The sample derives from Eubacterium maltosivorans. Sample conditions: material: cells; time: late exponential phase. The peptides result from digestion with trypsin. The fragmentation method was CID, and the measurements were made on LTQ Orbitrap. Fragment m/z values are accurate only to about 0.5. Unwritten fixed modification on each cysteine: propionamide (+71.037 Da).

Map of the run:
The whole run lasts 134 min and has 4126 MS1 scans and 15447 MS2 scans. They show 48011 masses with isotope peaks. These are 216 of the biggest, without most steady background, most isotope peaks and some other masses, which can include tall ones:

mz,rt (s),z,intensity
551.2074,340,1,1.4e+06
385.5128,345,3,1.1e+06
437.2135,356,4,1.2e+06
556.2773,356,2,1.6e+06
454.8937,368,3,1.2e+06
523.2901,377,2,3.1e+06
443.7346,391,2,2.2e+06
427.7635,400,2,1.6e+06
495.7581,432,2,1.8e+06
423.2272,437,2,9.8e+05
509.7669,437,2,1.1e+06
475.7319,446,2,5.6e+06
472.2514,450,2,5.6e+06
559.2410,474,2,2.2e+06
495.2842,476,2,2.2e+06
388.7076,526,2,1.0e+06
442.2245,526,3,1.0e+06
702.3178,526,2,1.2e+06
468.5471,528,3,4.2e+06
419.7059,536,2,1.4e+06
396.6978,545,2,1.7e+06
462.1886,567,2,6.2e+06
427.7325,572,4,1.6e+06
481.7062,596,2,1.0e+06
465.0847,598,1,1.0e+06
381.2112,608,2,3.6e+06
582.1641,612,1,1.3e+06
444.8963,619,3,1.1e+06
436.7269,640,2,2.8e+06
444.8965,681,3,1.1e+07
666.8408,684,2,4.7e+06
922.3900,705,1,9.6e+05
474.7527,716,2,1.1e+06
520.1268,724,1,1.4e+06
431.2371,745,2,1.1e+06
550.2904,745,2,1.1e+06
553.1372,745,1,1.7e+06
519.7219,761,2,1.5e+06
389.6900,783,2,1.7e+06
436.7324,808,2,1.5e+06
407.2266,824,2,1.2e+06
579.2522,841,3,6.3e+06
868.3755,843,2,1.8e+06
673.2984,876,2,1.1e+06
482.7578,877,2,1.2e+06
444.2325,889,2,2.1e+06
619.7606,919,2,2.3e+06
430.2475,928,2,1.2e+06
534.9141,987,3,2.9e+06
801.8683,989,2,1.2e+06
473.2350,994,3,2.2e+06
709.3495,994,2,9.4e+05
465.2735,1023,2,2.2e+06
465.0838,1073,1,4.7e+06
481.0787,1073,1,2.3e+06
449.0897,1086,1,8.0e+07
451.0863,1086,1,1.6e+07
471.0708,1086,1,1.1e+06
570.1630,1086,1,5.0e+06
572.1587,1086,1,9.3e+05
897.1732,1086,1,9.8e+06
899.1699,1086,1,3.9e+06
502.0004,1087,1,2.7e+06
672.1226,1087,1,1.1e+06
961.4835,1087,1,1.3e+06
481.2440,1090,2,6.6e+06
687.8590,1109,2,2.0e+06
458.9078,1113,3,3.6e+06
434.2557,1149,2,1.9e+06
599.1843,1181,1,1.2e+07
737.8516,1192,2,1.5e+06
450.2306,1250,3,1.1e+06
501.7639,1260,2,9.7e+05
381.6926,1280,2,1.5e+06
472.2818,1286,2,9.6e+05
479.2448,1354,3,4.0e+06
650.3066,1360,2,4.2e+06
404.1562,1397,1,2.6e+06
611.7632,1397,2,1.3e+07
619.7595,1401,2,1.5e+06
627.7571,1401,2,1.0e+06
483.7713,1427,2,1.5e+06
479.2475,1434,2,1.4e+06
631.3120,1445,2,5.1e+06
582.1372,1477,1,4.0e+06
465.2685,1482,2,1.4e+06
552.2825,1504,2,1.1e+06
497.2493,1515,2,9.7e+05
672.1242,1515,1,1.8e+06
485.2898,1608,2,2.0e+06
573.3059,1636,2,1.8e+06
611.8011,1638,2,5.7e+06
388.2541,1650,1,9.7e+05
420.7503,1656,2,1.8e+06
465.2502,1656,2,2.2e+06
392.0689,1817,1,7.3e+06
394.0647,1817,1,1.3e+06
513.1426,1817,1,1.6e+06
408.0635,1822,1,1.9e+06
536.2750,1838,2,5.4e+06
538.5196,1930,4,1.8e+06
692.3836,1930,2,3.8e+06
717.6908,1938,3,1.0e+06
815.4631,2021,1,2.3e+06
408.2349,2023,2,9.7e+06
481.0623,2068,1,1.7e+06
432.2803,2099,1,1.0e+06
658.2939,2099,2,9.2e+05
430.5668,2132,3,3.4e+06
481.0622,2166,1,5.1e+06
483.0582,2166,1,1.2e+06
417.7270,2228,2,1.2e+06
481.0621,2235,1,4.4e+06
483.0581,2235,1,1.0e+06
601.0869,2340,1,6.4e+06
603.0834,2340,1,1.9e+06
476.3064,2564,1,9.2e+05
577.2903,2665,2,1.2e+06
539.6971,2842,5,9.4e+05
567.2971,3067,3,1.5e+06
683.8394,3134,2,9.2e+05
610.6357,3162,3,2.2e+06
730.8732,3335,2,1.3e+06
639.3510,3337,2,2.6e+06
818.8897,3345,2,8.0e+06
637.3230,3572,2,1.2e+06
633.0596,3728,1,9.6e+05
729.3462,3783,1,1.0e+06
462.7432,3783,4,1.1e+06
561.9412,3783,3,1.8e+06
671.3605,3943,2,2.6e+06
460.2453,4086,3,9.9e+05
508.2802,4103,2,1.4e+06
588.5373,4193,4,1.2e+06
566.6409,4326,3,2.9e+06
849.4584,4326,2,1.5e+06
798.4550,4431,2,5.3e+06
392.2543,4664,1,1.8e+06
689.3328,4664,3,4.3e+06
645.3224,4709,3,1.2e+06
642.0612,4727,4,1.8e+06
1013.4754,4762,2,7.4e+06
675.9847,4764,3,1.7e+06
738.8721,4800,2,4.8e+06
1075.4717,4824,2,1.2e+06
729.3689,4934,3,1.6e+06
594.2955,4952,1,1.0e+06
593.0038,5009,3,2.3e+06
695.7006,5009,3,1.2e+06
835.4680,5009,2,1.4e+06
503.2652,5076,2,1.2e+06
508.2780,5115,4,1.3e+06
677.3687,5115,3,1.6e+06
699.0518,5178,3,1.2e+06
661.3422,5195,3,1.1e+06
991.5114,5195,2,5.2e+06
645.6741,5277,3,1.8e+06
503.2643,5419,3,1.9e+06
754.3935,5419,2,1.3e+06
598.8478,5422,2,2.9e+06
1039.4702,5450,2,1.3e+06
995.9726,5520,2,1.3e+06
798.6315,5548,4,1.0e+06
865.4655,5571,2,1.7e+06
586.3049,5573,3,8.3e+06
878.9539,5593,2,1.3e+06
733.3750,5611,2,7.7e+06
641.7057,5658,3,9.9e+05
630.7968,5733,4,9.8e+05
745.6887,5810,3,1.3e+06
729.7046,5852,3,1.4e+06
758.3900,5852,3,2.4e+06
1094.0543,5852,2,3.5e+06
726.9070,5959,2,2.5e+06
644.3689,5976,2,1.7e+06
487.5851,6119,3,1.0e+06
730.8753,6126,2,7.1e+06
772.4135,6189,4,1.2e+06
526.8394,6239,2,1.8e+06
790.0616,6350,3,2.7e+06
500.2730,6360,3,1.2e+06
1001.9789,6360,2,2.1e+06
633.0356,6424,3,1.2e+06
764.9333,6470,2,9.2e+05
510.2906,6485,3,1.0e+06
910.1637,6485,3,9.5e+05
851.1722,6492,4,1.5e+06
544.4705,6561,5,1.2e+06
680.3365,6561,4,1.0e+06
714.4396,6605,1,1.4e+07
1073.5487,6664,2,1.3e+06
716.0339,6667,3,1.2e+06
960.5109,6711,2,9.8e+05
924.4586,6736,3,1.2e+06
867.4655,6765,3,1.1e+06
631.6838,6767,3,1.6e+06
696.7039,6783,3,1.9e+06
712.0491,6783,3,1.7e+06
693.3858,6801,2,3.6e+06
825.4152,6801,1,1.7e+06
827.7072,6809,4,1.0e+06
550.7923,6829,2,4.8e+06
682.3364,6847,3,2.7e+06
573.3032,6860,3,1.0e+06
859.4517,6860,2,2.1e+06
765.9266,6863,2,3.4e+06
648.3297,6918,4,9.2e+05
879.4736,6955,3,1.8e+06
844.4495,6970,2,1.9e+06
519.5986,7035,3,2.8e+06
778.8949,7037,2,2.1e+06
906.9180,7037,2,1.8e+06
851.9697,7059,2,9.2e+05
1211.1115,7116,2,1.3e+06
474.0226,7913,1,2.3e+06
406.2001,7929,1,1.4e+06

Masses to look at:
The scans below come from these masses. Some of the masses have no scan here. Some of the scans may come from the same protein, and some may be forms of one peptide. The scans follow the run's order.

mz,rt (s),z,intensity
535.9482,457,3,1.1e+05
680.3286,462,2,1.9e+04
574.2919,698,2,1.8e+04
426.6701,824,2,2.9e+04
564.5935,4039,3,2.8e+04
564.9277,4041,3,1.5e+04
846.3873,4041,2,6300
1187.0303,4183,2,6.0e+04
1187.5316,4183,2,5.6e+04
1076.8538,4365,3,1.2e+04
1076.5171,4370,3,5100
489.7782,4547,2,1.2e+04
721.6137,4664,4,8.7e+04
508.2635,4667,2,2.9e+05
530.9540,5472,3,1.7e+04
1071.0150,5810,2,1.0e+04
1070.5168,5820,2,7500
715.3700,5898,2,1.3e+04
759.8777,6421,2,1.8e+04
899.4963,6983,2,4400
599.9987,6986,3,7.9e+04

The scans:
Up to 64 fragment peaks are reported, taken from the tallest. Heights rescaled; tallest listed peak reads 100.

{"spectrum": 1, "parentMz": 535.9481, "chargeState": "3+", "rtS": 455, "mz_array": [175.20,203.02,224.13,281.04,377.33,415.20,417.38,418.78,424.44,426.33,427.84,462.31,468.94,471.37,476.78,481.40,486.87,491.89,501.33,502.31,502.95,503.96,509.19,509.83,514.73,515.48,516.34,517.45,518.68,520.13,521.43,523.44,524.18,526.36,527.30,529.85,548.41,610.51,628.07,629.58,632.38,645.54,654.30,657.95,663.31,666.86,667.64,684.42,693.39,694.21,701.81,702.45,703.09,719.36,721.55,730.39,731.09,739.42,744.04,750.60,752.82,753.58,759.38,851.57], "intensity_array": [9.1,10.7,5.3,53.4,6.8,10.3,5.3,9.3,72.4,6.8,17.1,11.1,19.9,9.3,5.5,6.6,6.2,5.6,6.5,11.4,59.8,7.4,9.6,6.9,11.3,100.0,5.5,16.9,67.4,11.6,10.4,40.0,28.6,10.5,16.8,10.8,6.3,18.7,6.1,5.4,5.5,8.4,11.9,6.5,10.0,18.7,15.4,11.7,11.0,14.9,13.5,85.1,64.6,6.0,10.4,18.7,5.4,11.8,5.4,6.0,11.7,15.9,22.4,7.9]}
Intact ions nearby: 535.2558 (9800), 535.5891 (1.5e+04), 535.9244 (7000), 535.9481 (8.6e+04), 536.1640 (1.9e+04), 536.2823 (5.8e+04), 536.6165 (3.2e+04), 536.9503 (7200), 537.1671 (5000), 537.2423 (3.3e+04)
Call: TTALKEDAGSEKVEK
ID confidence: 0.99
Ion assignments: a2 = 175.20, b2 = 203.02, y8(2+) = 424.44, b5 = 515.48, b5 isotope = 516.34, y11(2+) = 610.51, y5 = 632.38, y12(2+) = 666.86, y13(2+) = 702.45, y6 = 719.36, b14-H2O(2+) = 721.55, b14(2+) = 730.39, y14(2+) = 752.82, b7 = 759.38

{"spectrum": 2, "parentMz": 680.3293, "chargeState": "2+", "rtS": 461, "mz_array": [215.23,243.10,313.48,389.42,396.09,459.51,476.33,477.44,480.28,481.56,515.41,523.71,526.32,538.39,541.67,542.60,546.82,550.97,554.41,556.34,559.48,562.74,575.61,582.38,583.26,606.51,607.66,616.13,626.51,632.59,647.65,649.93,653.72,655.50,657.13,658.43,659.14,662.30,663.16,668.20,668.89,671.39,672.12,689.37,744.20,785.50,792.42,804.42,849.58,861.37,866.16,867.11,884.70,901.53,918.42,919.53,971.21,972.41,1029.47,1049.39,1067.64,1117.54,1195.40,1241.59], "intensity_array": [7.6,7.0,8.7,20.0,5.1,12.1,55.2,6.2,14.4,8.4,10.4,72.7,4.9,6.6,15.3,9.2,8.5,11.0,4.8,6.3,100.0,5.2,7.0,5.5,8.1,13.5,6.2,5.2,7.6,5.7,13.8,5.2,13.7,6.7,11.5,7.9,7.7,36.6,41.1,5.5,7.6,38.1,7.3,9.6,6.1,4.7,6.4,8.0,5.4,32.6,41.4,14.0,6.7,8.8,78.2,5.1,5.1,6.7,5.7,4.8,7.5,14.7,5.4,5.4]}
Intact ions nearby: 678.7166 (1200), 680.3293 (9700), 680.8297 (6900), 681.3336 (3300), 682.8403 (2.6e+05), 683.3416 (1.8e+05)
Call: EIAQGGDNVSGGQK
ID confidence: 0.99
Ion assignments: a2 = 215.23, b2 = 243.10, y4 = 389.42, y5 = 476.33, y5 isotope = 477.44, y11(2+) = 523.71, b6-H2O = 538.39, b6 = 556.34, y12(2+) = 559.48, y7 = 689.37, b8 = 785.50, y8 = 804.42, y9 = 861.37, y10-NH3 = 901.53, y10 = 918.42, y10 isotope = 919.53, y11-NH3 = 1029.47, b12-H2O = 1067.64, y12 = 1117.54

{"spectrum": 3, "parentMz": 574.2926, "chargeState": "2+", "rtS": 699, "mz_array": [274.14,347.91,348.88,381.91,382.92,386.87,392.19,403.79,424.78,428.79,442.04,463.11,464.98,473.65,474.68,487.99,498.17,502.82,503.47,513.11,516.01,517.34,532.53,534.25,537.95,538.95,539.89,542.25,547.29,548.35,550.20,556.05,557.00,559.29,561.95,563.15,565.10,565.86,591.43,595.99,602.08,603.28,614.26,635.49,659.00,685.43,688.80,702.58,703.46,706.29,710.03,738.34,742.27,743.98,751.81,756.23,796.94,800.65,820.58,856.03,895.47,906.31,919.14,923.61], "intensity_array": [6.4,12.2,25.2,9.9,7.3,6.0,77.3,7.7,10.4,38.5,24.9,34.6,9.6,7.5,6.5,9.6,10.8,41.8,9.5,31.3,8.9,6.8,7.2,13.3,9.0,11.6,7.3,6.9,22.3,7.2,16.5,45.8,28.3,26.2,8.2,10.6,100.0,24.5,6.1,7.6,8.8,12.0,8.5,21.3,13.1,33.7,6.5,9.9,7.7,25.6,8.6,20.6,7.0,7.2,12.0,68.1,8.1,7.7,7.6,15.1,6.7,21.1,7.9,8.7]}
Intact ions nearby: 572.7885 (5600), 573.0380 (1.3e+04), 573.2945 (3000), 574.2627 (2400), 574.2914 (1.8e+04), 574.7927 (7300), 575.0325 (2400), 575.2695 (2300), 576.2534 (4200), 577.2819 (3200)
Call: AAVEAATAACAK
ID confidence: 0.99
Ion assignments: y3 = 392.19, b5 = 442.04, y4 = 463.11, y10(2+) = 503.47, b6 = 513.11, y5 = 534.25, y11(2+) = 538.95, p-H2O(2+) = 565.10, b7 = 614.26, b8 = 685.43, y7 = 706.29, b9-H2O = 738.34, b9 = 756.23, y9 = 906.31

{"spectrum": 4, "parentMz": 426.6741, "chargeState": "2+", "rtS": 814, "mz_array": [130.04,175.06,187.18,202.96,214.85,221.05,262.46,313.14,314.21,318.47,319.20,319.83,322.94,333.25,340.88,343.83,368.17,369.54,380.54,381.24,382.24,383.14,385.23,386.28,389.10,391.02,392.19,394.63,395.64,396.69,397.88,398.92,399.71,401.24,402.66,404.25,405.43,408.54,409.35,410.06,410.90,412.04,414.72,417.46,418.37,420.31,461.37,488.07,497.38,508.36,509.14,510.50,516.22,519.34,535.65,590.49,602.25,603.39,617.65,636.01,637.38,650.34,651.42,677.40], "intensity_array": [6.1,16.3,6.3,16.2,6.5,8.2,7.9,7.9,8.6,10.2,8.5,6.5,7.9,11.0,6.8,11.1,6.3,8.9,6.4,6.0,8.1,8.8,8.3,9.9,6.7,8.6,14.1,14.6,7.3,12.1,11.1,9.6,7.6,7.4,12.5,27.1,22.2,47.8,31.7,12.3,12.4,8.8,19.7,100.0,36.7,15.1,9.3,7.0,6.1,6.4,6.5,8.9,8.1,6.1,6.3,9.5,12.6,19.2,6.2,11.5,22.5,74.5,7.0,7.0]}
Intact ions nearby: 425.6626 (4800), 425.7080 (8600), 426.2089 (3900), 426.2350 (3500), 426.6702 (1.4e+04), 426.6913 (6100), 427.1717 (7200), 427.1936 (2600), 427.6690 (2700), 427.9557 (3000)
Call: unknown

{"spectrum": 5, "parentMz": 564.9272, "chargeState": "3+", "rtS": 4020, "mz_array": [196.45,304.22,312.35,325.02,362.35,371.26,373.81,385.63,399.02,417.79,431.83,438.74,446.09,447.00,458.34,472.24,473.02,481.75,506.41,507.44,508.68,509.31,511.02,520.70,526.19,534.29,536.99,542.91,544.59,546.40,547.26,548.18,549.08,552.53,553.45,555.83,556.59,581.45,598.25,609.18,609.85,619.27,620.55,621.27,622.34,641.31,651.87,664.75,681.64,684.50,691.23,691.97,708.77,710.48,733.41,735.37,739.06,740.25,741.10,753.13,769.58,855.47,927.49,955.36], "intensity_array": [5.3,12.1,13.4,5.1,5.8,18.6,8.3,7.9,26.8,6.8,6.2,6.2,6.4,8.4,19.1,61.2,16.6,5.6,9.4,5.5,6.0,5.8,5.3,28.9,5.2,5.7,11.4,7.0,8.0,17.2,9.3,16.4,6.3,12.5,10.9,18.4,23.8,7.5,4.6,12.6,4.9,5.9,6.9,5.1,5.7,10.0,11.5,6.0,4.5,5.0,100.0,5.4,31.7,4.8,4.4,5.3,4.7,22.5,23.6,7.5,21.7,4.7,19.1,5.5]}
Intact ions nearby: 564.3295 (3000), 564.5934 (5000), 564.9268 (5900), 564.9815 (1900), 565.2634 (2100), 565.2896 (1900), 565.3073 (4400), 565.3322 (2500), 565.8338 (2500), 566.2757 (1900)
Call: no peptide assigned

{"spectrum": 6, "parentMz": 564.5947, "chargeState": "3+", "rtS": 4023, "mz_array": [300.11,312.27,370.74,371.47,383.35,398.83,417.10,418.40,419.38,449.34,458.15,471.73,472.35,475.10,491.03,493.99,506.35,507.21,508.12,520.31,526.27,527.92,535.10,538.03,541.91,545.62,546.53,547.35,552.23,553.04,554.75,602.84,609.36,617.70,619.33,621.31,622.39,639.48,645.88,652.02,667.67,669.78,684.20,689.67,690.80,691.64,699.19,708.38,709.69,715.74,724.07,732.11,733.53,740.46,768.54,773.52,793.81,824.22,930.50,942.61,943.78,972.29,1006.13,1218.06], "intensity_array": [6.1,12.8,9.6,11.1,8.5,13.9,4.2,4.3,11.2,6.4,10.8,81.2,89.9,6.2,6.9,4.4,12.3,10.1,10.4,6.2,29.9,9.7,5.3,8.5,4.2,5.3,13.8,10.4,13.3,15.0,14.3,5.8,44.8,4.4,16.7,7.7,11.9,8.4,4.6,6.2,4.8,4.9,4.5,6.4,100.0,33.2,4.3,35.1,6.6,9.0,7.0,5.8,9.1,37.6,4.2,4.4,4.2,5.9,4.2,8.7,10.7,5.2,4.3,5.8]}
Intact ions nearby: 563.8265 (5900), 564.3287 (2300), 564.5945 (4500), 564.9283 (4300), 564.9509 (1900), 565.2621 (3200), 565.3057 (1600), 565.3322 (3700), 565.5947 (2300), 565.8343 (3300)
Call: DPVYDFTAEDGVAHR
ID confidence: 0.90
Ion assignments: y2 or b3 = 312.27, y3 = 383.35, b4 = 475.10, y14(3+) = 526.27, y10(2+) = 552.23, y11(2+) = 609.36, y12(2+) or b13(2+) = 690.80, y13(2+) = 740.46

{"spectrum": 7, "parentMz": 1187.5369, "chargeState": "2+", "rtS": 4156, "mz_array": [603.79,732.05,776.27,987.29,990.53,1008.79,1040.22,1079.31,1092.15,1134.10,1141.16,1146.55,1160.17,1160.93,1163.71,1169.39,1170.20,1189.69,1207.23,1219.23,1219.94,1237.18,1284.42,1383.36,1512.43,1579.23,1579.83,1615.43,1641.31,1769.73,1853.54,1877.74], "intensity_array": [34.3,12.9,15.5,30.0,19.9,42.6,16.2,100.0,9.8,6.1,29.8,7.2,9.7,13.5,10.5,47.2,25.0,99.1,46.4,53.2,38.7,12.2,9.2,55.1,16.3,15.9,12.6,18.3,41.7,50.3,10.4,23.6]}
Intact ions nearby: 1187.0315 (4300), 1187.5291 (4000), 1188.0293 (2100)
Call: TLAPISEEQDEAVEEQPTEEE as its M+1 isotope
ID confidence: 0.85
Ion assignments: y5 = 603.79, y6 = 732.05, y10 = 1160.17, b12 = 1284.42, b13 = 1383.36, b14 = 1512.43, b15 = 1641.31, b16 = 1769.73, y16 = 1877.74

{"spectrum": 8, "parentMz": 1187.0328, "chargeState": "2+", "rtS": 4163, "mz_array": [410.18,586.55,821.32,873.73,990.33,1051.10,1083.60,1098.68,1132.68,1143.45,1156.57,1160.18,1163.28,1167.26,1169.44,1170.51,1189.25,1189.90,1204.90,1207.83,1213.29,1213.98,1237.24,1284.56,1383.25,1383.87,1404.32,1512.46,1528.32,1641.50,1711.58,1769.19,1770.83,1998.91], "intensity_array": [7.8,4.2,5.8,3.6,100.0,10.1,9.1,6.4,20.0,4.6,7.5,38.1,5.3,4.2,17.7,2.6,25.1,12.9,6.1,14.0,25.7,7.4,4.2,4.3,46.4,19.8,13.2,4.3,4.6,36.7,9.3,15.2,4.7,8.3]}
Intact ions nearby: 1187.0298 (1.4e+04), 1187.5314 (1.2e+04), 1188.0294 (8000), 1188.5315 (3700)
Call: TLAPISEEQDEAVEEQPTEEE
ID confidence: 0.90
Ion assignments: y8 = 990.33, y10 = 1160.18, b11 = 1213.29, b12 = 1284.56, b13 = 1383.25, y12 = 1404.32, b14 = 1512.46, b15 = 1641.50

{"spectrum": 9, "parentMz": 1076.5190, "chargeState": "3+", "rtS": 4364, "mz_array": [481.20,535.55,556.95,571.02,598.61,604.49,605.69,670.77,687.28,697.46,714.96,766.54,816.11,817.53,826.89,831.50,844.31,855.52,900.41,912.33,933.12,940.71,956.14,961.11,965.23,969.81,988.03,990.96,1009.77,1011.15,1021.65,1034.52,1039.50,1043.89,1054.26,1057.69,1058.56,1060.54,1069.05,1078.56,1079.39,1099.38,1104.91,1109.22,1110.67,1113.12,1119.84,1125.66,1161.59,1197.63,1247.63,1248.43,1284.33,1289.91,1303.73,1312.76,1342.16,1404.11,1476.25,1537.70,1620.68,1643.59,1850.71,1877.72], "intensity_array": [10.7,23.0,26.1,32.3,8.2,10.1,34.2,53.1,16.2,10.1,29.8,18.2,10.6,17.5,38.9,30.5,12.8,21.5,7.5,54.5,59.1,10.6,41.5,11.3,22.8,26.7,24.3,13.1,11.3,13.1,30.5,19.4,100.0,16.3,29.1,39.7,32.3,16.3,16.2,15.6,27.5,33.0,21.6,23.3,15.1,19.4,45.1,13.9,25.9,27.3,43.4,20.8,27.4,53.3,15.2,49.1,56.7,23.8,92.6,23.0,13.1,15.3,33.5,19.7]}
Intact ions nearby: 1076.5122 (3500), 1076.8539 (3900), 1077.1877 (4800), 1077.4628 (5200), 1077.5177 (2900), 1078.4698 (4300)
Call: KPTTAVEKTLAPISEEQDEAVEEQPTEEE
ID confidence: 0.90
Ion assignments: b5-H2O = 481.20, b10(2+) = 535.55, b11(2+) = 571.02, y5 = 604.49, y7-NH3 = 844.31, b8 = 855.52, b17(2+) = 912.33, b18-H2O(2+) = 961.11, b18(2+) = 969.81, b19(2+) = 1034.52, b21-H2O(2+) = 1110.67, b21(2+) = 1119.84, b24-H2O(2+) = 1303.73, b24(2+) = 1312.76, b27(2+) = 1476.25, y16 = 1877.72

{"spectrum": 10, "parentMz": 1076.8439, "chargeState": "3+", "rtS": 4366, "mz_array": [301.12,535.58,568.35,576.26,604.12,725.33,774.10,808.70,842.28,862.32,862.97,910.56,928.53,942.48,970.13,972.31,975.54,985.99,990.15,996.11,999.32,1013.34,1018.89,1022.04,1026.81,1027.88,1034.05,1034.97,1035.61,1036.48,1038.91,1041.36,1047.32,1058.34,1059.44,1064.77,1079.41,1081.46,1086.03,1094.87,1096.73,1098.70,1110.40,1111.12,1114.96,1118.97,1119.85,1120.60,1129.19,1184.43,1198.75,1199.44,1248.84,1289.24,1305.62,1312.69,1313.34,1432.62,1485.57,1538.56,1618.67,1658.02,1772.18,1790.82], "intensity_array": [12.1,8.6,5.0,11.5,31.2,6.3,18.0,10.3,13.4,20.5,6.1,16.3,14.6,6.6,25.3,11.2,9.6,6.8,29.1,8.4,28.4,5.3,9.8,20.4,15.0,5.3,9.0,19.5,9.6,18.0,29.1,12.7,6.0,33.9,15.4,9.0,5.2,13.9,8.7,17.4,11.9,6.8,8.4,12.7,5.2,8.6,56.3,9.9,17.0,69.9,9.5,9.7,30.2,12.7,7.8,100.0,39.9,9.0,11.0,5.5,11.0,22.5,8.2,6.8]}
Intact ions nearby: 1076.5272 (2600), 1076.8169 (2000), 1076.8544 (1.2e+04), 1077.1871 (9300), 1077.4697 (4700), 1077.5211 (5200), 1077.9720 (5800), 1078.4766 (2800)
Call: KPTTAVEKTLAPISEEQDEAVEEQPTEEE as its M+1 isotope
ID confidence: 0.50
Other candidates: KPTTAVEKTLAPISEEQ[Deamidated]DEAVEEQPTEEE (0.30); KPTTAVEKTLAPISEEQDEAVEEQ[Deamidated]PTEEE (0.05)
Ion assignments, taking the likeliest candidate: b10(2+) = 535.58, y5 = 604.12, a9 = 928.53, b18(2+) = 970.13, y8-H2O = 972.31, y8 = 990.15, b19(2+) = 1034.97, b21(2+) = 1119.85, b22(2+) = 1184.43, b23(2+) = 1248.84, b24(2+) = 1312.69, y15 = 1790.82

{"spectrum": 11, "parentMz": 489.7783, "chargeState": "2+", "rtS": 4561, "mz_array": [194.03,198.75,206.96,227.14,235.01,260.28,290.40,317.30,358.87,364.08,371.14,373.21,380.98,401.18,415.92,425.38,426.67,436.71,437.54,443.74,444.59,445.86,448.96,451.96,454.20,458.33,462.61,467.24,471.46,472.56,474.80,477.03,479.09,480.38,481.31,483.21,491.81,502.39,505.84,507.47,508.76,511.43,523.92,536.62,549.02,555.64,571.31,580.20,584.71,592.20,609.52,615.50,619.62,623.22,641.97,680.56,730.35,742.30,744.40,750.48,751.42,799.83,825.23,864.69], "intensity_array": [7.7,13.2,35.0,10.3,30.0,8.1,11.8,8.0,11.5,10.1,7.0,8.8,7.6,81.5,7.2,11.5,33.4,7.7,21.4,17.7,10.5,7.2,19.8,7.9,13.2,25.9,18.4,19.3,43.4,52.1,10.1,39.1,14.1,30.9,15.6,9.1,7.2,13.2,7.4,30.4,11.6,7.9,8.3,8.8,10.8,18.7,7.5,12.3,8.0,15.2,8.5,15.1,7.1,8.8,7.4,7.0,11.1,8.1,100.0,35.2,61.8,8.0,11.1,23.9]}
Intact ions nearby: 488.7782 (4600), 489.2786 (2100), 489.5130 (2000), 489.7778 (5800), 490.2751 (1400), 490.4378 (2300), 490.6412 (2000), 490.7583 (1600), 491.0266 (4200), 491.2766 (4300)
Call: AYELIEIK
ID confidence: 0.95
Ion assignments: a2 = 206.96, b2 = 235.01, y2 = 260.28, b3 = 364.08, y3-H2O = 371.14, y7(2+) = 454.20, b4 = 477.03, p-H2O(2+) = 480.38, y4 = 502.39, y5 = 615.50, y6 = 744.40

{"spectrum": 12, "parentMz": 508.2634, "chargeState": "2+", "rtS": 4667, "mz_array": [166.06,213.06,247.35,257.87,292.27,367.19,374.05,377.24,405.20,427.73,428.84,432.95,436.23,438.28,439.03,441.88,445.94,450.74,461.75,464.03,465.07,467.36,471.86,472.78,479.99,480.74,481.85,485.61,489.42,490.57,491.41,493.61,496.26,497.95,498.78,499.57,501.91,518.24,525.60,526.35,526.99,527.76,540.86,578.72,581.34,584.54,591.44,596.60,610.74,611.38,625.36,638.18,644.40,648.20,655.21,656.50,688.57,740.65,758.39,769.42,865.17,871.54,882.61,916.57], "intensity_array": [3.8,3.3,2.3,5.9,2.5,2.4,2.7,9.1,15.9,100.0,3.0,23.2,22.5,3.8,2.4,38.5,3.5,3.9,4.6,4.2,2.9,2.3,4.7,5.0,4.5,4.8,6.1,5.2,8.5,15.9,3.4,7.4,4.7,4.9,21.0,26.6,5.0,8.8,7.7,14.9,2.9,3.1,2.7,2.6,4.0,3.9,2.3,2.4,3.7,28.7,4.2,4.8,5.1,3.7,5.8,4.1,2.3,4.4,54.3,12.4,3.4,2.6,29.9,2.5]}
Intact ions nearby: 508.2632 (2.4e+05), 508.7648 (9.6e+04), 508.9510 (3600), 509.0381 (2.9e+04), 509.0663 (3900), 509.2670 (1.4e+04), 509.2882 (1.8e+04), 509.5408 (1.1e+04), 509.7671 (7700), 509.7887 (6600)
Call: SGLFIHNLD
ID confidence: 0.99
Ion assignments: a4 = 377.24, b4 = 405.20, y7(2+) = 436.23, b8(2+) = 441.88, p-H2O(2+) = 499.57, b5 = 518.24, y5 = 611.38, b6 = 655.21, y6 = 758.39, b7 = 769.42, y7 = 871.54, b8 = 882.61

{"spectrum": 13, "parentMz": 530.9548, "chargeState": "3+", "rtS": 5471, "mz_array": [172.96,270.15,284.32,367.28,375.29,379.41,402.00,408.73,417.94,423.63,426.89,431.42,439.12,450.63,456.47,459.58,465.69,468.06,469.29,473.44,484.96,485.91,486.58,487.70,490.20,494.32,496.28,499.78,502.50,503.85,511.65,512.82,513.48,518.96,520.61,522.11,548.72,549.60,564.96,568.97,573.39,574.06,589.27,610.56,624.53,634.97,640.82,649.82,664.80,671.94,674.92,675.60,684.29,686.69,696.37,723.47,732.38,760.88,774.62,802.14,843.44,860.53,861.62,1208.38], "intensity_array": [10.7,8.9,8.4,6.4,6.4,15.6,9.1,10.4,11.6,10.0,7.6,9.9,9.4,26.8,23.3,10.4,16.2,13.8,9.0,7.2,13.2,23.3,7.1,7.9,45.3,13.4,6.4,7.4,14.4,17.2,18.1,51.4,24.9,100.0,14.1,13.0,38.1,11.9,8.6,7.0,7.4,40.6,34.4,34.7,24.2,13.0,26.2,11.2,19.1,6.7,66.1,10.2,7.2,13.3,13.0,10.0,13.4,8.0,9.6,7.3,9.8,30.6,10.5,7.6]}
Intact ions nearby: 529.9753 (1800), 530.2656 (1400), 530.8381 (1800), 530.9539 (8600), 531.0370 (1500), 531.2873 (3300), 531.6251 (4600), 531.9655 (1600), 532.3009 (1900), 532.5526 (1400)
Call: EITTGDLSLNPFKR
ID confidence: 0.99
Ion assignments: y7(2+) = 431.42, b9(2+) = 465.69, y8(2+) = 487.70, y10-H2O(2+) = 564.96, y10(2+) = 574.06, a6 = 589.27, y11(2+) = 624.53, y12(2+) = 674.92, y6 = 774.62

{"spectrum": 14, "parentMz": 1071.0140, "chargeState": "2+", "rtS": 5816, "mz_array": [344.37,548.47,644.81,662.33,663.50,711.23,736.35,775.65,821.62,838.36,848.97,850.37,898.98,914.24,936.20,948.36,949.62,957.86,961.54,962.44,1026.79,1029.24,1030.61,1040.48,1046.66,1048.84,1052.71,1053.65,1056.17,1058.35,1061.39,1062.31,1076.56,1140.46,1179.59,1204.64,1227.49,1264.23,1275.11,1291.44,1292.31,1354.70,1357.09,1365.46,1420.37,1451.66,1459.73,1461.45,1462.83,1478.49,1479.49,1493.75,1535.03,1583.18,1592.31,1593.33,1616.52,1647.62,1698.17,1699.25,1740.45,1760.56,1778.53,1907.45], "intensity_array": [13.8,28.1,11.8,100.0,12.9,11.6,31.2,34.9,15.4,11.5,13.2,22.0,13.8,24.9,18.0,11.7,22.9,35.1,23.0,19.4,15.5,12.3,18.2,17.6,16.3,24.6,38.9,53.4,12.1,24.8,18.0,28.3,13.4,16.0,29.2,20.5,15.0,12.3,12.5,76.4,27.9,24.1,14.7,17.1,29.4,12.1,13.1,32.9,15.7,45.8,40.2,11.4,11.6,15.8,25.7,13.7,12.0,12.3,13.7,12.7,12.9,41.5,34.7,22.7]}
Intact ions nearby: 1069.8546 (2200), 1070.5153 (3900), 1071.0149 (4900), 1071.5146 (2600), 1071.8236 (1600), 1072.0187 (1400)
Call: LLSGADYESQDWINSVQSK as its M+1 isotope
ID confidence: 0.99
Ion assignments: y6 = 662.33, y6 isotope = 663.50, y7 = 775.65, b9 = 936.20, y17(2+) = 957.86, y8 = 961.54, y9-H2O = 1058.35, p-H2O(2+) = 1061.39, y9 = 1076.56, b11 = 1179.59, y10 = 1204.64, y11 = 1291.44, y11 isotope = 1292.31, b12 = 1365.46, y12 = 1420.37, b13 = 1478.49, b13 isotope = 1479.49, b16 = 1778.53

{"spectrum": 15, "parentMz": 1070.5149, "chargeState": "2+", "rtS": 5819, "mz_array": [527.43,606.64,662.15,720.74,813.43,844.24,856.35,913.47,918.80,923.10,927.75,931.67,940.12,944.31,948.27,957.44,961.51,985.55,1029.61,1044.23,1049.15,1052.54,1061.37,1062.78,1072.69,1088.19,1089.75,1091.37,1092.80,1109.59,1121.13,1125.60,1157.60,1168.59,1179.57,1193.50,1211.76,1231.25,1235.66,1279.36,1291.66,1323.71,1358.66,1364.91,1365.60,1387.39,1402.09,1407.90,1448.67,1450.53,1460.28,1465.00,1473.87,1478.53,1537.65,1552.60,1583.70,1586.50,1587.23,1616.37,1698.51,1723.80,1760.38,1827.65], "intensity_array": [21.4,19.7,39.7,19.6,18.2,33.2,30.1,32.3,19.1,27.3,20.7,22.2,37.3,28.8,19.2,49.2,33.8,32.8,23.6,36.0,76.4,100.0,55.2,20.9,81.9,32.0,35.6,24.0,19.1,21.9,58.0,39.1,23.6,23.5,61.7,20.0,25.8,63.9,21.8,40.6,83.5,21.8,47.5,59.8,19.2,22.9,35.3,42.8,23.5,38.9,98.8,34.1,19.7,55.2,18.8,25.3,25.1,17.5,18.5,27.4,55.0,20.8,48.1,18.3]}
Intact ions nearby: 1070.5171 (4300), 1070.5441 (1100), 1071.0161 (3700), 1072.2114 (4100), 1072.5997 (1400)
Call: LLSGADYESQDWINSVQSK
ID confidence: 0.99
Ion assignments: y6 = 662.15, y8-NH3 = 944.31, y17-H2O(2+) = 948.27, y17(2+) = 957.44, y8 = 961.51, p-H2O(2+) = 1061.37, b11 = 1179.57, y11 = 1291.66, b12 = 1365.60, b13 = 1478.53, y13 = 1583.70, y14 = 1698.51

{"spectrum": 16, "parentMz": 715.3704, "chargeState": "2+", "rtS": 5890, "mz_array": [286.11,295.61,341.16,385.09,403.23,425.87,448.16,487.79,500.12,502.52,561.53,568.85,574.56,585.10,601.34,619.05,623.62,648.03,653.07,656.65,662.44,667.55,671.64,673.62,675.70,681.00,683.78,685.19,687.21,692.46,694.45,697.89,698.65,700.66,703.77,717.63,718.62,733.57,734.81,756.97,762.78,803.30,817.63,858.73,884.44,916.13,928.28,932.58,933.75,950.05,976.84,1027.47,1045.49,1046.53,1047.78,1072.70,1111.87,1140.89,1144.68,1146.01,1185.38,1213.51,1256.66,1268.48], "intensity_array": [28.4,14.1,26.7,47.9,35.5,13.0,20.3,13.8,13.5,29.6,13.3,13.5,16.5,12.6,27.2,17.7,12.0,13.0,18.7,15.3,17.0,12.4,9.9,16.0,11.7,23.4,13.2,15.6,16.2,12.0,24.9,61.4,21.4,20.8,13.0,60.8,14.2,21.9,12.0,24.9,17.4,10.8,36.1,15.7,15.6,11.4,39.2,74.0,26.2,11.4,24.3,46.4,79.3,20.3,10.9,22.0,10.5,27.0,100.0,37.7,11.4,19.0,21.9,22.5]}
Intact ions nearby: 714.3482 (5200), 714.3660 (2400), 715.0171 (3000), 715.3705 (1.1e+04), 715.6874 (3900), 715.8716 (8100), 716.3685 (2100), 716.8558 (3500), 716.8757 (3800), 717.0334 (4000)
Call: VWVIDDEAVIDR
ID confidence: 0.99
Ion assignments: b2 = 286.11, b3 = 385.09, y3 = 403.23, y4 = 502.52, y7 = 817.63, b8 = 928.28, y8 = 932.58, y8 isotope = 933.75, b9 = 1027.47, y9 = 1045.49, y9 isotope = 1046.53, y10 = 1144.68

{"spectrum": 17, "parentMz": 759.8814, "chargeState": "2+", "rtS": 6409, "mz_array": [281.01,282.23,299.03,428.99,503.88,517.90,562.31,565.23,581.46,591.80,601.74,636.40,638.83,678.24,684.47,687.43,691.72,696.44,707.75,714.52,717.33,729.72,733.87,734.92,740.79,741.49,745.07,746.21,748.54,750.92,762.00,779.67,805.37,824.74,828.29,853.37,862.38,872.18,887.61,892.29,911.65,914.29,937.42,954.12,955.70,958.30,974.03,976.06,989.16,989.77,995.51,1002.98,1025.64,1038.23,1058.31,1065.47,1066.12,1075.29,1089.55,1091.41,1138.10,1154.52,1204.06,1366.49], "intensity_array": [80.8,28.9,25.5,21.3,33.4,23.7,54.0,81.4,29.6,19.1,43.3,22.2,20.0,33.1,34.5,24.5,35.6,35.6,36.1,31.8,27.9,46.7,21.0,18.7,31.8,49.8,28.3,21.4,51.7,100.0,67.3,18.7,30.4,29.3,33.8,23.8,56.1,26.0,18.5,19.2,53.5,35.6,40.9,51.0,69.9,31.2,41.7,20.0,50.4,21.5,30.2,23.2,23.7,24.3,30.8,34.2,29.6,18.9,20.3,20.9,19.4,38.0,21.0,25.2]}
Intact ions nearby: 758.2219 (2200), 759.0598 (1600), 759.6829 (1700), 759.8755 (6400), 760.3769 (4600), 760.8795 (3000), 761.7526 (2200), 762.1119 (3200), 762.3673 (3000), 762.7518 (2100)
Call: GQEDINALIAESMK
ID confidence: 0.99
Ion assignments: y5 = 565.23, y6 = 678.24, p-H2O(2+) = 750.92, y8 = 862.38, b10 = 1025.64, y10 = 1089.55, b11 = 1154.52

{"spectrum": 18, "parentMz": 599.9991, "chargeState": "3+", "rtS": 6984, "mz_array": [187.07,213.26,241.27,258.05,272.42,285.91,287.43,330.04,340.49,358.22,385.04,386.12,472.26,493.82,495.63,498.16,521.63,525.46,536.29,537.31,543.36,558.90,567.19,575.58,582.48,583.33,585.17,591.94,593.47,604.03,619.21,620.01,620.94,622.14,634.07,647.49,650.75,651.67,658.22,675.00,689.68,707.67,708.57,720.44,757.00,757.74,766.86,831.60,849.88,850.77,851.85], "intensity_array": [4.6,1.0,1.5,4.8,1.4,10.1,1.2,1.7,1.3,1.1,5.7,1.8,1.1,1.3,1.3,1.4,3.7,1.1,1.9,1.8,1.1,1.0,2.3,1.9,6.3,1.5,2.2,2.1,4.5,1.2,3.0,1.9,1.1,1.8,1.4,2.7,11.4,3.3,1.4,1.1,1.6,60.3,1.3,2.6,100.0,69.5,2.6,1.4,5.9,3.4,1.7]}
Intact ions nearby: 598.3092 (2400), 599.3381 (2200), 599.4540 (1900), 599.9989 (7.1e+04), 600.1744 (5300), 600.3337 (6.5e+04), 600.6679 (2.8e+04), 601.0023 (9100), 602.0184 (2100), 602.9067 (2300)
Call: VWVIDDEAVIDRLVR
ID confidence: 0.99
Ion assignments: a2 = 258.05, b2 = 285.91, b3 = 385.04, b3 isotope = 386.12, y14(3+) = 567.19, y10(2+) = 593.47, b11-H2O(2+) = 619.21, y11(2+) = 650.75, y12(2+) = 707.67, y13(2+) = 757.00, y14(2+) = 849.88

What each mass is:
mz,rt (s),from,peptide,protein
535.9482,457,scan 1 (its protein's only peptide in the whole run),TTALKEDAGSEKVEK,Ricin B lectin domain-containing protein (A0A2A5TA90) (rests on one peptide)
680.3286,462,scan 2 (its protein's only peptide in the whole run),EIAQGGDNVSGGQK,ABC transporter ATP-binding protein (A0A4P9CCM3) (rests on one peptide)
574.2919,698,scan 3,AAVEAATAACAK,BMC domain-containing protein (A0A4P9C8G4)
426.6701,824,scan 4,no label,-
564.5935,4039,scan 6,DPVYDFTAEDGVAHR,DUF1015 domain-containing protein (A0A4P9CDU8)
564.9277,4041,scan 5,no label,-
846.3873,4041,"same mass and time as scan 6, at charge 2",DPVYDFTAEDGVAHR,DUF1015 domain-containing protein (A0A4P9CDU8)
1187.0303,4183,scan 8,TLAPISEEQDEAVEEQPTEEE,BMC domain-containing protein (A0A4P9C8G4)
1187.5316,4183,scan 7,TLAPISEEQDEAVEEQPTEEE as its M+1 isotope,BMC domain-containing protein (A0A4P9C8G4)
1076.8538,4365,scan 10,KPTTAVEKTLAPISEEQDEAVEEQPTEEE as its M+1 isotope (uncertain),BMC domain-containing protein (A0A4P9C8G4)
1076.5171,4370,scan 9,KPTTAVEKTLAPISEEQDEAVEEQPTEEE,BMC domain-containing protein (A0A4P9C8G4)
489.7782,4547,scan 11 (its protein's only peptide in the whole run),AYELIEIK,DUF362 domain-containing protein (A0A2A5T8E3) (rests on one peptide)
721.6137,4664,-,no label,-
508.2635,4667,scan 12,SGLFIHNLD,DUF1015 domain-containing protein (A0A4P9CDU8)
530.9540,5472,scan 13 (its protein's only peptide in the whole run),EITTGDLSLNPFKR,Flavin reductase (A0A4P9CCW3) (rests on one peptide)
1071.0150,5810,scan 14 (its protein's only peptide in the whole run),LLSGADYESQDWINSVQSK as its M+1 isotope,DUF4363 domain-containing protein (A0A4P9C9F6) (rests on one peptide)
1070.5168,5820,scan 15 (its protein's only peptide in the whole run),LLSGADYESQDWINSVQSK,DUF4363 domain-containing protein (A0A4P9C9F6) (rests on one peptide)
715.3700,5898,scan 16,VWVIDDEAVIDR,DUF1015 domain-containing protein (A0A4P9CDU8)
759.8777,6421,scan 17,GQEDINALIAESMK,DUF1015 domain-containing protein (A0A4P9CDU8)
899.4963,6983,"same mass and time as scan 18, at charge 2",VWVIDDEAVIDRLVR,DUF1015 domain-containing protein (A0A4P9CDU8)
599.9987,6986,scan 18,VWVIDDEAVIDRLVR,DUF1015 domain-containing protein (A0A4P9CDU8)

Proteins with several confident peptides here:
- Scans 3, 7, 8, 9 and 10: 3 peptides of BMC domain-containing protein (CPZ25_010695, A0A4P9C8G4). These scans cover residues 56-67 and 120-148 of its 148 residues.
- Scans 6, 12, 16, 17 and 18: 5 peptides of DUF1015 domain-containing protein (CPZ25_016595, A0A4P9CDU8). These scans cover residues 153-166, 168-197 and 405-413 of its 413 residues.